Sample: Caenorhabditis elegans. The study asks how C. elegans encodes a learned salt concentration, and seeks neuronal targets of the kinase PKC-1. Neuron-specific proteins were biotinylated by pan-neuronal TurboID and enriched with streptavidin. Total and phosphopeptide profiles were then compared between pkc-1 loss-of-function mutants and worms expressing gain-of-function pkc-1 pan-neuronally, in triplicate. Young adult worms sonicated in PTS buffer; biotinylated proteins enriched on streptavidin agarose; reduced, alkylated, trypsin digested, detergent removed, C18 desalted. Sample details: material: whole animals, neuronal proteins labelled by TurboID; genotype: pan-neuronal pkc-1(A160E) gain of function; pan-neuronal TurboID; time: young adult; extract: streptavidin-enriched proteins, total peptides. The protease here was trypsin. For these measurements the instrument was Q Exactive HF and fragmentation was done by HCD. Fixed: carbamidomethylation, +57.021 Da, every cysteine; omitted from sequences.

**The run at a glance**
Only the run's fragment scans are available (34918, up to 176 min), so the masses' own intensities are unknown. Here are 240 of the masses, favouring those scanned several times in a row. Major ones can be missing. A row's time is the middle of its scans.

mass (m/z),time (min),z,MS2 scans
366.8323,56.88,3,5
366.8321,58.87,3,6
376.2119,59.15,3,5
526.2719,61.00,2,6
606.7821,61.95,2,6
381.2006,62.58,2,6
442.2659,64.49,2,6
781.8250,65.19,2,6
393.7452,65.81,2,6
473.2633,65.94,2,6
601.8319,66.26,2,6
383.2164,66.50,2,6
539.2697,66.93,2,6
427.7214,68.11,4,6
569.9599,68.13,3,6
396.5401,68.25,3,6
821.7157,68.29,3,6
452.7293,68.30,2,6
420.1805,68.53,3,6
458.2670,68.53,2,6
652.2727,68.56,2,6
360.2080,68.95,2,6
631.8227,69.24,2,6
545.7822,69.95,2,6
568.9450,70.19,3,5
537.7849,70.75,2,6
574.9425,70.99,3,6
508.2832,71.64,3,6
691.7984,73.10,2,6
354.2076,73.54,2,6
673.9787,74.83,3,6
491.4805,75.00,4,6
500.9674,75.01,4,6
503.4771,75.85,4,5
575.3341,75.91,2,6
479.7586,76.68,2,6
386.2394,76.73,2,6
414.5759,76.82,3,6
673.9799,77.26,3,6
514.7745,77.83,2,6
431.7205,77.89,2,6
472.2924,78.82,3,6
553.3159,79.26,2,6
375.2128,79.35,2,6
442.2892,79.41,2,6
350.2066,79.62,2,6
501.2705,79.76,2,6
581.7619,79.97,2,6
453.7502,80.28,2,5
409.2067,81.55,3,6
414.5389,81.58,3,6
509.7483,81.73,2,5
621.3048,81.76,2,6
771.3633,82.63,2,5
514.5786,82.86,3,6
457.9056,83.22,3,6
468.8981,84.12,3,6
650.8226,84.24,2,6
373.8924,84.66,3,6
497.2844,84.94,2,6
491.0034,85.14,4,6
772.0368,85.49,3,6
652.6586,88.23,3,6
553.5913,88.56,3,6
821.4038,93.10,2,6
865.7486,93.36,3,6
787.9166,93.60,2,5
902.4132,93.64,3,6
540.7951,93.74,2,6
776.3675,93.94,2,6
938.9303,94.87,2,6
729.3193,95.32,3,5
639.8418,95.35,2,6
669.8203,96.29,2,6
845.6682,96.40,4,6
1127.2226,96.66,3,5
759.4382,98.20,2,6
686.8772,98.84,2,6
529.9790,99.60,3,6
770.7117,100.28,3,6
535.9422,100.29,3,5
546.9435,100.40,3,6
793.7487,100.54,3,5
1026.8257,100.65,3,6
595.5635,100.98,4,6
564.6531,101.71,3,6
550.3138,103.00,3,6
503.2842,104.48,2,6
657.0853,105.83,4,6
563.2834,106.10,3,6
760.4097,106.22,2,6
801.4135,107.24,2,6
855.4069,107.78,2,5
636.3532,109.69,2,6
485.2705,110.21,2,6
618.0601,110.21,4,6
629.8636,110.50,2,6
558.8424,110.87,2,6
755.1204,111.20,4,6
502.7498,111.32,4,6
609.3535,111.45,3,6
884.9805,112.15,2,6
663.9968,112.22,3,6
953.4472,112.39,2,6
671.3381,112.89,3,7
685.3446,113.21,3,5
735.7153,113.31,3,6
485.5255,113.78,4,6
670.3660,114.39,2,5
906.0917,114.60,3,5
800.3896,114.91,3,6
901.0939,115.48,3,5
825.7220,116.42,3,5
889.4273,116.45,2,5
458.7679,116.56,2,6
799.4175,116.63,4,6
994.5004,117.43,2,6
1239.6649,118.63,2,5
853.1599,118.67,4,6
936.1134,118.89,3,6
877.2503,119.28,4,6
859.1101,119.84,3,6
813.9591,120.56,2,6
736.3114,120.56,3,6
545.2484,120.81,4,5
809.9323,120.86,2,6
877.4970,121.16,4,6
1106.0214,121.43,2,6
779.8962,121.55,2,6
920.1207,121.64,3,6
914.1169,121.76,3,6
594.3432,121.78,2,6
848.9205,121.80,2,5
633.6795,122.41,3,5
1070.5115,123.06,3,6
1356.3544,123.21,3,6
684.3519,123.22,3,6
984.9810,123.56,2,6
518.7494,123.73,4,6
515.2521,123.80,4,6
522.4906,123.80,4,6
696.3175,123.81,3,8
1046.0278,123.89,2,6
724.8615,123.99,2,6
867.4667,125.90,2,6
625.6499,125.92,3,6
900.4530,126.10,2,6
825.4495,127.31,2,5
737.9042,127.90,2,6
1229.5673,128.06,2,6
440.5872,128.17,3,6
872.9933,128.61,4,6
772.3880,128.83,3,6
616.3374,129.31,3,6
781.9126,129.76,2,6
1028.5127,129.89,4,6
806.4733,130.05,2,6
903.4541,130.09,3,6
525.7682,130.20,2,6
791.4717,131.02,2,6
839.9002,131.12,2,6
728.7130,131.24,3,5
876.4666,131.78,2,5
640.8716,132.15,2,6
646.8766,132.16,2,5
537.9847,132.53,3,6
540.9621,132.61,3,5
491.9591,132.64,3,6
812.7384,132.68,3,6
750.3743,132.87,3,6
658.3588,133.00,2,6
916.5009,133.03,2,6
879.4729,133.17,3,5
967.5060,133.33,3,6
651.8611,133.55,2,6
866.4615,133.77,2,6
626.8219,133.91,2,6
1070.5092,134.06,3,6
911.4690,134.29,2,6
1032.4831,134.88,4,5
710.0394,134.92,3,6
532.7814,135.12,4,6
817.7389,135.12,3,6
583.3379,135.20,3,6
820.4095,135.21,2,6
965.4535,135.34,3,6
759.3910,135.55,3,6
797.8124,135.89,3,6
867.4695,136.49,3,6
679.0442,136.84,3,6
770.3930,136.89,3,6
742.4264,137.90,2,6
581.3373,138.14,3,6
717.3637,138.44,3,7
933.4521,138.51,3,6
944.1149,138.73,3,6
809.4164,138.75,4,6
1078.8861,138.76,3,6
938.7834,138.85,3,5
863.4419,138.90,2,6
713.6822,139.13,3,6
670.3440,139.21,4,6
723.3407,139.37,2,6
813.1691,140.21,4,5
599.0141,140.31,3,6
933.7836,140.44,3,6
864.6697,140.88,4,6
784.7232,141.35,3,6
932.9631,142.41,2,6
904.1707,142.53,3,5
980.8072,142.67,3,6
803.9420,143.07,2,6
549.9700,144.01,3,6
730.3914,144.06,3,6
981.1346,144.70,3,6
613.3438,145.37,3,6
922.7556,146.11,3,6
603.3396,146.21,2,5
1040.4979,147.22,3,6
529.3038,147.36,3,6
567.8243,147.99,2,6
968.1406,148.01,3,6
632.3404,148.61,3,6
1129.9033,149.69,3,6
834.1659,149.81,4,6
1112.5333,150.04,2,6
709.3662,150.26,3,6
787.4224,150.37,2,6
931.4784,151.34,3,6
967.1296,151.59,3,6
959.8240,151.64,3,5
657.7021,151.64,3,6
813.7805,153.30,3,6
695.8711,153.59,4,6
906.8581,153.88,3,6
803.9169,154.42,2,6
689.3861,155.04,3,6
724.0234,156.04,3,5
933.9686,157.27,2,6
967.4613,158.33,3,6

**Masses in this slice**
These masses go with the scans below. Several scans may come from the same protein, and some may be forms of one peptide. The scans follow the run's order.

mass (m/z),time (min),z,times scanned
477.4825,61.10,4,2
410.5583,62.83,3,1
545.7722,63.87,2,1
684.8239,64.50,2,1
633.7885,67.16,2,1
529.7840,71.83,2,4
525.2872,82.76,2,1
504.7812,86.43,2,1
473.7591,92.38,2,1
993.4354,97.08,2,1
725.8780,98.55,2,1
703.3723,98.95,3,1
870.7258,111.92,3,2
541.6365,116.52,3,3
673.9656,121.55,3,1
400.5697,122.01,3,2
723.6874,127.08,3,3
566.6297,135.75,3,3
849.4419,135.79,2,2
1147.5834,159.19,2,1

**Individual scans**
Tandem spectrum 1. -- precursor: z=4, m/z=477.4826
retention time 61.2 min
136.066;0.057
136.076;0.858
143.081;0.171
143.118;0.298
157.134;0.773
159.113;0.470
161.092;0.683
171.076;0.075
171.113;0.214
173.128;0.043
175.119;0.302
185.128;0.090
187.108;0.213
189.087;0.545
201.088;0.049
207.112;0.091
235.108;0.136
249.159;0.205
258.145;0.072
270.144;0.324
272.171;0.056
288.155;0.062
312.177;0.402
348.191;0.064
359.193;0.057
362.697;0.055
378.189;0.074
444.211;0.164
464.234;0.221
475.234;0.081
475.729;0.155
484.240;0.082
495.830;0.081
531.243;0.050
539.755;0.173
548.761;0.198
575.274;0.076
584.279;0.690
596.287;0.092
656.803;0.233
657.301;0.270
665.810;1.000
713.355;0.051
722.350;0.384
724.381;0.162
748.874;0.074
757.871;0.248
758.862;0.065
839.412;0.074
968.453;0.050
Peaks accounted for: -
Best match: unidentified

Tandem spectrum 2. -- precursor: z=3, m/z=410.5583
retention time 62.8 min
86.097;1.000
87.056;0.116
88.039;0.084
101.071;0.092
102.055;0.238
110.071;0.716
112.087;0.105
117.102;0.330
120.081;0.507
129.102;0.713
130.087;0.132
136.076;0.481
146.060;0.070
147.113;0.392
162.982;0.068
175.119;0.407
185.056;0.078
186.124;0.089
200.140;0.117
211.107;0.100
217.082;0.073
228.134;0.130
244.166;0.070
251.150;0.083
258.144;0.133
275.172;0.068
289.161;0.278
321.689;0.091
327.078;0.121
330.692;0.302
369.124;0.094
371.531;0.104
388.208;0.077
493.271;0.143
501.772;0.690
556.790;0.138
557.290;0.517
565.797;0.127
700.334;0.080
Peaks accounted for:
175.119 → y1+ +R
330.692 → y5++
388.208 → y6++ +D
501.772 → y8++ +NL
565.797 → y9++ +Q
228.134 → b2+ +VQ
321.689 → y5-H2O++
556.790 → y9-H2O++
557.290 → y9-NH3++
211.107 → b2-NH3+
200.140 → a2+
86.097 → imm L/I
87.056 → imm N
88.039 → imm D
101.071 → imm Q
102.055 → imm E
112.087 → imm R-NH3
Best match: VQNLDETVRR - confident
Source protein: CYTH domain-containing protein (CELE_F35D11.4, Q20034)

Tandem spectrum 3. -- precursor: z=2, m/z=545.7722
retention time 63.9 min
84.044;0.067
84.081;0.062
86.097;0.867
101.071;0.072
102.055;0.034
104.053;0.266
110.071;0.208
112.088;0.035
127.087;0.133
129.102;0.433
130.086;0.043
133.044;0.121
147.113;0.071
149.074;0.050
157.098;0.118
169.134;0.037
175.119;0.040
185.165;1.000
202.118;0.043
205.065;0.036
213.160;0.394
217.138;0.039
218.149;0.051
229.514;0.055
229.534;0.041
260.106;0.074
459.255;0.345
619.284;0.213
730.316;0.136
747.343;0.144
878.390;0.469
Peaks accounted for:
147.113 → y1+ +K
218.149 → y2+ +A
459.255 → y5+ +PGS
619.284 → y6+ +C
747.343 → y7+ +Q
878.390 → y8+ +M
213.160 → b2+ +VI
129.102 → y1-H2O+
130.086 → y1-NH3+
730.316 → y7-NH3+
185.165 → a2+
260.106 → internal-MQ
84.044 → imm Q-NH3
84.081 → imm K-NH3
86.097 → imm L/I
101.071 → imm Q
104.053 → imm M
133.044 → imm C(cam)
Best match: VIMQCPGSAK - confident
Source protein: Protein kinase C-like 1 (tpa-1, P34722)

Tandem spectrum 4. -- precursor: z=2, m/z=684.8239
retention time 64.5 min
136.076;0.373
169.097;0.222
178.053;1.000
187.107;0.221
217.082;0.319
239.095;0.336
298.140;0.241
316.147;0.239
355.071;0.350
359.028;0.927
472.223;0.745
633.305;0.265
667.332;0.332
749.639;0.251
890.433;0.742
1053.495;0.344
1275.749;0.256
Peaks accounted for:
633.305 → y5+
890.433 → y8+ +GTV
1053.495 → y9+ +Y
187.107 → b2+ +VS
316.147 → b3+ +E
169.097 → b2-H2O+
298.140 → b3-H2O+
136.076 → imm Y
Best match: VSEYGTVHGYEK - probable
Source protein: Cathepsin Z-1 (cpz-1, G5EGP8)

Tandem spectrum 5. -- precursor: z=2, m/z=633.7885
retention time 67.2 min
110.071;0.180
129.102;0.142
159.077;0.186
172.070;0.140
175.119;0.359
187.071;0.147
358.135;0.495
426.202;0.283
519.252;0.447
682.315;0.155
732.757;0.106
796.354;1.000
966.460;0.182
Peaks accounted for:
175.119 → y1+ +R
519.252 → y5+
682.315 → y6+ +Y
796.354 → y7+ +N
966.460 → y9+ +GI
187.071 → b2+ +DA
358.135 → b4+ +NG
159.077 → a2+
172.070 → internal-NG
Best match: DANGINYASADR - confident
Source protein: Cathepsin Z-1 (cpz-1, G5EGP8)

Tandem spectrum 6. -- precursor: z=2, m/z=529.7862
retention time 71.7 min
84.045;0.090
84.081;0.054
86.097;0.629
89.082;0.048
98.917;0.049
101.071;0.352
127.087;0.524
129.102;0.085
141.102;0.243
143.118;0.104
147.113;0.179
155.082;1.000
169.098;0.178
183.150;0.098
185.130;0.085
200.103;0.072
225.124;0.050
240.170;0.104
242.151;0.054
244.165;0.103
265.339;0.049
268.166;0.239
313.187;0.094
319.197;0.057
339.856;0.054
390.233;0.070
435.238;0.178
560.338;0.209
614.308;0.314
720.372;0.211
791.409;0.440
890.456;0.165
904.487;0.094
Peaks accounted for:
147.113 → y1+ +K
319.197 → y3+ +AT
390.233 → y4+ +A
560.338 → y6+ +GI
720.372 → y7+ +C
791.409 → y8+ +A
904.487 → y9+ +I
155.082 → b2+ +GP
268.166 → b3+ +I
129.102 → y1-H2O+
127.087 → a2+
240.170 → a3+
185.130 → internal-IA
242.151 → internal-GIA
313.187 → internal-GIAA
84.081 → imm K-NH3
86.097 → imm L/I
Best match: GPIACGIAATK - confident
Source protein: Cathepsin Z-1 (cpz-1, G5EGP8)

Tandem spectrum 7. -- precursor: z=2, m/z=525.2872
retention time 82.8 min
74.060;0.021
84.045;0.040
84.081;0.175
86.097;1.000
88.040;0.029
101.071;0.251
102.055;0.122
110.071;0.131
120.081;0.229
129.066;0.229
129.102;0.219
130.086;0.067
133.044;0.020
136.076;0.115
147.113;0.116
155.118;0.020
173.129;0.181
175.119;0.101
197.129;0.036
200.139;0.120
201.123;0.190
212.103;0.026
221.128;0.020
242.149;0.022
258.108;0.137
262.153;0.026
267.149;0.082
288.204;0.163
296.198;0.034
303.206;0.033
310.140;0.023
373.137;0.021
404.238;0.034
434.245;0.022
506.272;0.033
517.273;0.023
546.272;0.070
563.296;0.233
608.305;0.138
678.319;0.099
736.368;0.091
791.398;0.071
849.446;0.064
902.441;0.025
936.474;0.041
Peaks accounted for:
147.113 → y1+ +K
303.206 → y3+ +GV
434.245 → y4+ +M
608.305 → y6+ +SS
736.368 → y7+ +Q
849.446 → y8+ +L
936.474 → y9+ +S
201.123 → b2+ +LS
129.102 → y1-H2O+
130.086 → y1-NH3+
296.198 → b3-H2O+
173.129 → a2+
242.149 → internal-LQ
84.045 → imm Q-NH3
84.081 → imm K-NH3
86.097 → imm L/I
101.071 → imm Q
Best match: LSLQSSMGVK - confident
Source protein: CYTH domain-containing protein (CELE_F35D11.4, Q20034)
Likely co-fragmented peptide: GAELDGPFSR (2+, m/z 524.76): b2+ 129.066, y1+ 175.119, b3+ 258.108, y2+ 262.153, y4+ 506.272, y5+ 563.296, y6+ 678.319

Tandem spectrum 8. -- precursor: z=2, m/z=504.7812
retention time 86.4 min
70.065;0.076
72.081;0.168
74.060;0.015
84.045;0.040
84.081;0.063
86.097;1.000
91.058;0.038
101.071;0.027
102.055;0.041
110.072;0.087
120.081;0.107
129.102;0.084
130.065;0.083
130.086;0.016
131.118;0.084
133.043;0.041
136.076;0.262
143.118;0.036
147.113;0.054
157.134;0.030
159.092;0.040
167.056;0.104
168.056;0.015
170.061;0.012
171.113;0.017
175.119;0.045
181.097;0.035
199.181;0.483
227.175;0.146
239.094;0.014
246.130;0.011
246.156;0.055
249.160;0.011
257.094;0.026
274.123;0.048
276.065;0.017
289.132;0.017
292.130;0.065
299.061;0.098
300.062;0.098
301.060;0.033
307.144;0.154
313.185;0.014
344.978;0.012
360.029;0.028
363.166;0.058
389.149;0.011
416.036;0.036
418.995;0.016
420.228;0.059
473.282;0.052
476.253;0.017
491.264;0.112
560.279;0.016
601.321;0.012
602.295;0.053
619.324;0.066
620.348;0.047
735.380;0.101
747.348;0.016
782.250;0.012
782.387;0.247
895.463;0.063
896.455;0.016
Peaks accounted for:
147.113 → y1+ +K
307.144 → y2+ +C
420.228 → y3+ +L
491.264 → y4+ +A
619.324 → y5+ +Q
782.387 → y6+ +Y
895.463 → y7+ +L
227.175 → b2+ +LL
129.102 → y1-H2O+
130.086 → y1-NH3+
289.132 → y2-H2O+
602.295 → y5-NH3+
199.181 → a2+
274.123 → internal-LC
292.130 → internal-YQ
313.185 → internal-QAL
363.166 → internal-YQA
476.253 → internal-LYQA
84.045 → imm Q-NH3
84.081 → imm K-NH3
86.097 → imm L/I
101.071 → imm Q
133.043 → imm C(cam)
136.076 → imm Y
Best match: LLYQALCK - confident
Source protein: Probable mitochondrial pyruvate carrier 2 (mpc-2, O01578)

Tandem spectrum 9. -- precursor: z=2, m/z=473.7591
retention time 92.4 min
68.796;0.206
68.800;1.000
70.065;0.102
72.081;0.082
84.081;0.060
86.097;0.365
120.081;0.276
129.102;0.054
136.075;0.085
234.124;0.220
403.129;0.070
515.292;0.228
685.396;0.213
Peaks accounted for:
515.292 → b4+
84.081 → imm K-NH3
86.097 → imm L/I
Best match: KWSLEQR - possible
Source protein: Probable metabotropic glutamate receptor mgl-1 (mgl-1, Q09630), if the peptide is right

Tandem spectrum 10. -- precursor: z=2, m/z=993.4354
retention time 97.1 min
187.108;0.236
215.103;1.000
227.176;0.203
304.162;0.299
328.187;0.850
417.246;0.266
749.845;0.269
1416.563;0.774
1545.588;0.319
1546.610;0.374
Peaks accounted for:
304.162 → y2+ +ER
417.246 → y3+ +I
1416.563 → y11+
215.103 → b2+ +DV
328.187 → b3+ +I
187.108 → a2+
227.176 → internal-IL
Best match: DVILEDDDTECTYIER - probable
Source protein: Protein kinase C-like 1 (tpa-1, P34722)

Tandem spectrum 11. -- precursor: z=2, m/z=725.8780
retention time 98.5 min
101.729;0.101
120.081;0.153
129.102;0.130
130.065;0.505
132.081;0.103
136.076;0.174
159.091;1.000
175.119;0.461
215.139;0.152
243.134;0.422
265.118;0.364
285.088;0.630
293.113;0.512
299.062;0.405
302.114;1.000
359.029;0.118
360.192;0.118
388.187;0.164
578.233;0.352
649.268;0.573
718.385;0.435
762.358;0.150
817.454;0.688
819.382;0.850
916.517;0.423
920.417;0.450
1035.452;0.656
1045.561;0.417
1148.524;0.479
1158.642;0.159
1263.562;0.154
Peaks accounted for:
175.119 → y1+ +R
718.385 → y6+
817.454 → y7+ +V
916.517 → y8+ +V
1045.561 → y9+ +E
1158.642 → y10+ +L
293.113 → b2+ +EY
388.187 → b3-H2O+
265.118 → a2+
136.076 → imm Y
Best match: EYLEVVQNSITR - confident
Source protein: Putative serine protease K12H4.7 (K12H4.7, P34528)
Likely co-fragmented peptide: WDIDTGLAQCDR (2+, m/z 725.32): b2+ 302.114, y4+ 578.233, y5+ 649.268, y6+ 762.358, y7+ 819.382, y9+ 1035.452, y11+ 1263.562

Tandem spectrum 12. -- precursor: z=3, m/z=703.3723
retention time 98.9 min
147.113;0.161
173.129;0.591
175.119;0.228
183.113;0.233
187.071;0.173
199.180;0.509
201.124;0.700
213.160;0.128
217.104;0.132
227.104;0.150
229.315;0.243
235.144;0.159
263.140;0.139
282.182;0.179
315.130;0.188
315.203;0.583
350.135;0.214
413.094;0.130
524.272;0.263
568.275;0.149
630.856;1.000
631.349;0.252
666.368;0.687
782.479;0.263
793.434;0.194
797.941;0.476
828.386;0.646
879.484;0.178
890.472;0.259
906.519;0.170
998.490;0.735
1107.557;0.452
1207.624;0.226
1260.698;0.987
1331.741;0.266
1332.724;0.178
Peaks accounted for:
175.119 → y1+ +R
793.434 → y6+
906.519 → y7+ +I
1260.698 → y10+ +PEK
630.856 → y10++
1331.741 → y11+ +A
666.368 → y11++
890.472 → y15++
201.124 → b2+ +LS
183.113 → b2-H2O+
173.129 → a2+
187.071 → internal-GE
227.104 → internal-PE
235.144 → internal-YV-CO
263.140 → internal-YV
315.130 → internal-QGE
350.135 → internal-GEY
Best match: LSQGEYVAPEKIENIYVR - probable
Source protein: Long-chain-fatty-acid--CoA ligase (acs-13, V6CLI5)
Likely co-fragmented peptide: RLDGEQEIGVETPIGTVPAK (3+, m/z 703.71): y1+ 147.113, y3+ 315.203, y8+ 782.479, b7+ 828.386, b9+ 998.490

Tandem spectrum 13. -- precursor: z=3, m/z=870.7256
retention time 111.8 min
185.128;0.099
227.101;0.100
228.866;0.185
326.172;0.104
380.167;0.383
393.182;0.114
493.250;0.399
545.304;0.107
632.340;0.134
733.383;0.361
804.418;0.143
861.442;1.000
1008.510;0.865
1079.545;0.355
Peaks accounted for:
545.304 → y5+
632.340 → y6+ +S
733.383 → y7+ +T
804.418 → y8+ +A
861.442 → y9+ +G
1008.510 → y10+ +F
1079.545 → y11+ +A
380.167 → b3+ +NQH
493.250 → b4+ +I
185.128 → internal-AL
Best match: NQHIPQYCGSCWAFGATSALADR - probable
Source protein: Cathepsin Z-1 (cpz-1, G5EGP8)

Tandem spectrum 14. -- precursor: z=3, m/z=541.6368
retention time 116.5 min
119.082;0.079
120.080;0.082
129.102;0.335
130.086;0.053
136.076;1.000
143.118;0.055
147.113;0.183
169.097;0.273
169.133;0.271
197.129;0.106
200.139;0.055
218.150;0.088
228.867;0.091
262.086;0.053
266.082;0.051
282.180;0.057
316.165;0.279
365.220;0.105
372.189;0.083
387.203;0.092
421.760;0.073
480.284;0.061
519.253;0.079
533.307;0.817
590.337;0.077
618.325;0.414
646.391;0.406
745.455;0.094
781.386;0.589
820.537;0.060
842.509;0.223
Peaks accounted for:
147.113 → y1+ +K
218.150 → y2+ +A
365.220 → y3+ +F
533.307 → y5+ +PA
646.391 → y6+ +L
745.455 → y7+ +V
842.509 → y8+ +P
421.760 → y8++
372.189 → b4+
519.253 → b5+ +F
618.325 → b6+ +V
781.386 → b7+ +Y
129.102 → y1-H2O+
130.086 → y1-NH3+
200.139 → y2-H2O+
169.097 → internal-PA
169.133 → internal-PV-CO
197.129 → internal-PV
282.180 → internal-LPA
316.165 → internal-PAF
387.203 → internal-PAFA
120.080 → imm F
136.076 → imm Y
Best match: AGDKFVYPVLPAFAK - confident
Source protein: Probable mitochondrial pyruvate carrier 2 (mpc-2, O01578)

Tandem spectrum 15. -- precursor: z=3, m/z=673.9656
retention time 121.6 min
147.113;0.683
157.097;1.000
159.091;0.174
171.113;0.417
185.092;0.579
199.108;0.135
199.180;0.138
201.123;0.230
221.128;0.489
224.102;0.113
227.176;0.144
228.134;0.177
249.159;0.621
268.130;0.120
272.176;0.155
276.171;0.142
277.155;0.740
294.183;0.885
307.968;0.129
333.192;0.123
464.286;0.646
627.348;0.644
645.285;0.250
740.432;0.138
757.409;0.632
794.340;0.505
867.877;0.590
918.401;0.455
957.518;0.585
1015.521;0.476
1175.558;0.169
Peaks accounted for:
147.113 → y1+ +K
294.183 → y2+ +F
464.286 → y4+ +GL
627.348 → y5+ +Y
740.432 → y6+ +L
1015.521 → y9+ +GSM
1175.558 → y10+ +C
794.340 → y13++ +CDH
867.877 → y14++ +F
918.401 → y15++ +T
185.092 → b2+ +SP
276.171 → y2-H2O+
277.155 → y2-NH3+
268.130 → b3-H2O+
157.097 → a2+
171.113 → internal-GL
199.108 → internal-PT
Best match: SPTFCDHCGSMLYGLFK - confident
Source protein: Protein kinase C-like 1 (tpa-1, P34722)

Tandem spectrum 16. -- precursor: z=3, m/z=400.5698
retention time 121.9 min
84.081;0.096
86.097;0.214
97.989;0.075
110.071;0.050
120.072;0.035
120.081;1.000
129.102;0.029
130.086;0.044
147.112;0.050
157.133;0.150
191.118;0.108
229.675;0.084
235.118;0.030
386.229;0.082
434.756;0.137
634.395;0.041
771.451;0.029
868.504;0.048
Peaks accounted for:
147.112 → y1+ +K
634.395 → y5+
771.451 → y6+ +H
386.229 → y6++
868.504 → y7+ +P
434.756 → y7++
129.102 → y1-H2O+
130.086 → y1-NH3+
191.118 → a2+
235.118 → internal-PH
84.081 → imm K-NH3
86.097 → imm L/I
110.071 → imm H
120.081 → imm F
Best match: FALPHFNLLK - probable
Source protein: Protein kinase C-like 1 (tpa-1, P34722)

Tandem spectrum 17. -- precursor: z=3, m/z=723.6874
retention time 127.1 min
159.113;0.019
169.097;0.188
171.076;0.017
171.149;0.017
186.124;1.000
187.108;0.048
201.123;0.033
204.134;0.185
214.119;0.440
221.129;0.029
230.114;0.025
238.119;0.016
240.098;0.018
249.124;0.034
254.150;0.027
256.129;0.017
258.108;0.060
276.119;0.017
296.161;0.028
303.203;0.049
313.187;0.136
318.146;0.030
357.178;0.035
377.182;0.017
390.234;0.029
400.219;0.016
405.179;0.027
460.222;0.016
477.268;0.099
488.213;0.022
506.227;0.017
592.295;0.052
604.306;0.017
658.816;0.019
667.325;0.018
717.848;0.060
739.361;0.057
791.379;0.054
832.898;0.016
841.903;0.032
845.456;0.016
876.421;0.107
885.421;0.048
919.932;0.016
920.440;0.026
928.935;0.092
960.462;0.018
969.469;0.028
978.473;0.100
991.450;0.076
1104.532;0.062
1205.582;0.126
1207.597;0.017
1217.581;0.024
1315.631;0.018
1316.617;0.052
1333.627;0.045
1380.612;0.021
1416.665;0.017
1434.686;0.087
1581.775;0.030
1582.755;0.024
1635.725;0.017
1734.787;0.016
Peaks accounted for:
204.134 → y2+ +GK
303.203 → y3+ +V
390.234 → y4+ +S
477.268 → y5+ +S
592.295 → y6+ +D
739.361 → y7+ +F
876.421 → y8+ +H
991.450 → y9+ +D
1104.532 → y10+ +L
1205.582 → y11+ +T
1333.627 → y12+ +Q
667.325 → y12++
1434.686 → y13+ +T
717.848 → y13++
791.379 → y14++ +F
841.903 → y15++ +T
885.421 → y16++ +S
928.935 → y17++ +S
978.473 → y18++ +V
214.119 → b2+ +NV
313.187 → b3+ +V
400.219 → b4+ +S
187.108 → y2-NH3+
1315.631 → y12-H2O+
1316.617 → y12-NH3+
658.816 → y12-NH3++
1416.665 → y13-H2O+
832.898 → y15-H2O++
919.932 → y17-H2O++
969.469 → y18-H2O++
296.161 → b3-NH3+
186.124 → a2+
221.129 → internal-TF-CO
230.114 → internal-TQ
249.124 → internal-TF
258.108 → internal-SST-H2O
276.119 → internal-SST
377.182 → internal-FTQ
920.440 → y17-H2O++ isotope
Best match: NVVSSTFTQTLDHFDSSVGK - confident
Source protein: Putative serine protease K12H4.7 (K12H4.7, P34528)

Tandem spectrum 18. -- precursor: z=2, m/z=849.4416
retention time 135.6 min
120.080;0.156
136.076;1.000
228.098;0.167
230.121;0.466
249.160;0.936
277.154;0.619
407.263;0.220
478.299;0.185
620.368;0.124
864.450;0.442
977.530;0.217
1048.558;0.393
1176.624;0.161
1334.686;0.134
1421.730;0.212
Peaks accounted for:
407.263 → y3+ +FIK
478.299 → y4+ +A
620.368 → y6+ +AA
864.450 → y8+ +ED
977.530 → y9+ +I
1048.558 → y10+ +A
1176.624 → y11+ +Q
1334.686 → y13+ +SA
1421.730 → y14+ +S
277.154 → b2+ +YL
249.160 → a2+
120.080 → imm F
136.076 → imm Y
Best match: YLSSAQAIEDAAAFIK - confident
Source protein: Putative serine protease K12H4.7 (K12H4.7, P34528)

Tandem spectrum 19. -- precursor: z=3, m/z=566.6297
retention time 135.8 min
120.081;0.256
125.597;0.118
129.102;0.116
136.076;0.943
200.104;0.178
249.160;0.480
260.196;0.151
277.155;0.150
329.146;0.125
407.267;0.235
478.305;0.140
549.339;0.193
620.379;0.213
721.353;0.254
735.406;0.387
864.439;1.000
The same neutral mass as scan 18, at another charge and at about the same time. Recurring here: that scan's b2+, y3+, y4+, y6+ and y8+.
Peaks accounted for:
260.196 → y2+ +IK
407.267 → y3+ +F
478.305 → y4+ +A
549.339 → y5+ +A
620.379 → y6+ +A
735.406 → y7+ +D
864.439 → y8+ +E
277.155 → b2+ +YL
721.353 → b7+
129.102 → y1-H2O+
249.160 → a2+
200.104 → internal-AQ
329.146 → internal-DAAA
120.081 → imm F
136.076 → imm Y
Best match: YLSSAQAIEDAAAFIK - confident
Source protein: Putative serine protease K12H4.7 (K12H4.7, P34528)

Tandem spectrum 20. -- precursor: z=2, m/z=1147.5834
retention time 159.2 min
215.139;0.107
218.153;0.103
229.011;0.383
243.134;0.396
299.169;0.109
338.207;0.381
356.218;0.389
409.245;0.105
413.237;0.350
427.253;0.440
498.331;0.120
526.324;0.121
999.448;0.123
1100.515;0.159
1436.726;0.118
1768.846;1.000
Peaks accounted for:
218.153 → y2+ +KA
999.448 → y9+
1100.515 → y10+ +T
1768.846 → y16+
243.134 → b2+ +EL
356.218 → b3+ +L
427.253 → b4+ +A
526.324 → b5+ +V
338.207 → b3-H2O+
409.245 → b4-H2O+
215.139 → a2+
498.331 → a5+
Best match: ELLAVPETDLLTGAYMDMLKA - probable
Source protein: CYTH domain-containing protein (CELE_F35D11.4, Q20034)

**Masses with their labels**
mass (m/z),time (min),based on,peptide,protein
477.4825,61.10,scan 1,unknown,-
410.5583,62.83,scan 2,VQNLDETVRR,CYTH domain-containing protein (Q20034)
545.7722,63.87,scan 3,VIMQCPGSAK,tpa-1
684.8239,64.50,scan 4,VSEYGTVHGYEK,cpz-1
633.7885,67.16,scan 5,DANGINYASADR,cpz-1
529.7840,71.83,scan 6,GPIACGIAATK,cpz-1
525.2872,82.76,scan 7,LSLQSSMGVK,CYTH domain-containing protein (Q20034)
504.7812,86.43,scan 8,LLYQALCK,mpc-2
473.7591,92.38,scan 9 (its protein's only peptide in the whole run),KWSLEQR (uncertain),"mgl-1, if the peptide is right (rests on one peptide)"
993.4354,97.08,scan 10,DVILEDDDTECTYIER,tpa-1
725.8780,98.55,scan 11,EYLEVVQNSITR,K12H4.7
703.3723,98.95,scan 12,LSQGEYVAPEKIENIYVR,acs-13
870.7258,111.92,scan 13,NQHIPQYCGSCWAFGATSALADR,cpz-1
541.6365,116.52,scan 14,AGDKFVYPVLPAFAK,mpc-2
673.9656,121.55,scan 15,SPTFCDHCGSMLYGLFK,tpa-1
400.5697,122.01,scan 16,FALPHFNLLK,tpa-1
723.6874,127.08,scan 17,NVVSSTFTQTLDHFDSSVGK,K12H4.7
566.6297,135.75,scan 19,YLSSAQAIEDAAAFIK,K12H4.7
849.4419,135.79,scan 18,YLSSAQAIEDAAAFIK,K12H4.7
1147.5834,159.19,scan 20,ELLAVPETDLLTGAYMDMLKA,CYTH domain-containing protein (Q20034)

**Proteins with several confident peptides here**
- Scans 2, 7 and 20: 3 peptides of CYTH domain-containing protein (CELE_F35D11.4, Q20034). These scans cover residues 11-20, 92-101 and 154-174 of its 174 residues.
- Scans 3, 10, 15 and 16: 4 peptides of Protein kinase C-like 1 (tpa-1, P34722). These scans cover residues 211-220, 247-263, 370-379 and 409-424 of its 704 residues.
- Scans 4, 5, 6 and 13: 4 peptides of Cathepsin Z-1 (cpz-1, G5EGP8). These scans cover residues 73-107, 193-204 and 213-223 of its 306 residues.
- Scans 8 and 14: 2 peptides of Probable mitochondrial pyruvate carrier 2 (mpc-2, O01578). These scans cover residues 6-28 of its 133 residues.
- Scans 11, 17, 18 and 19: 3 peptides of Putative serine protease K12H4.7 (K12H4.7, P34528). These scans cover residues 57-76, 152-167 and 222-233 of its 510 residues.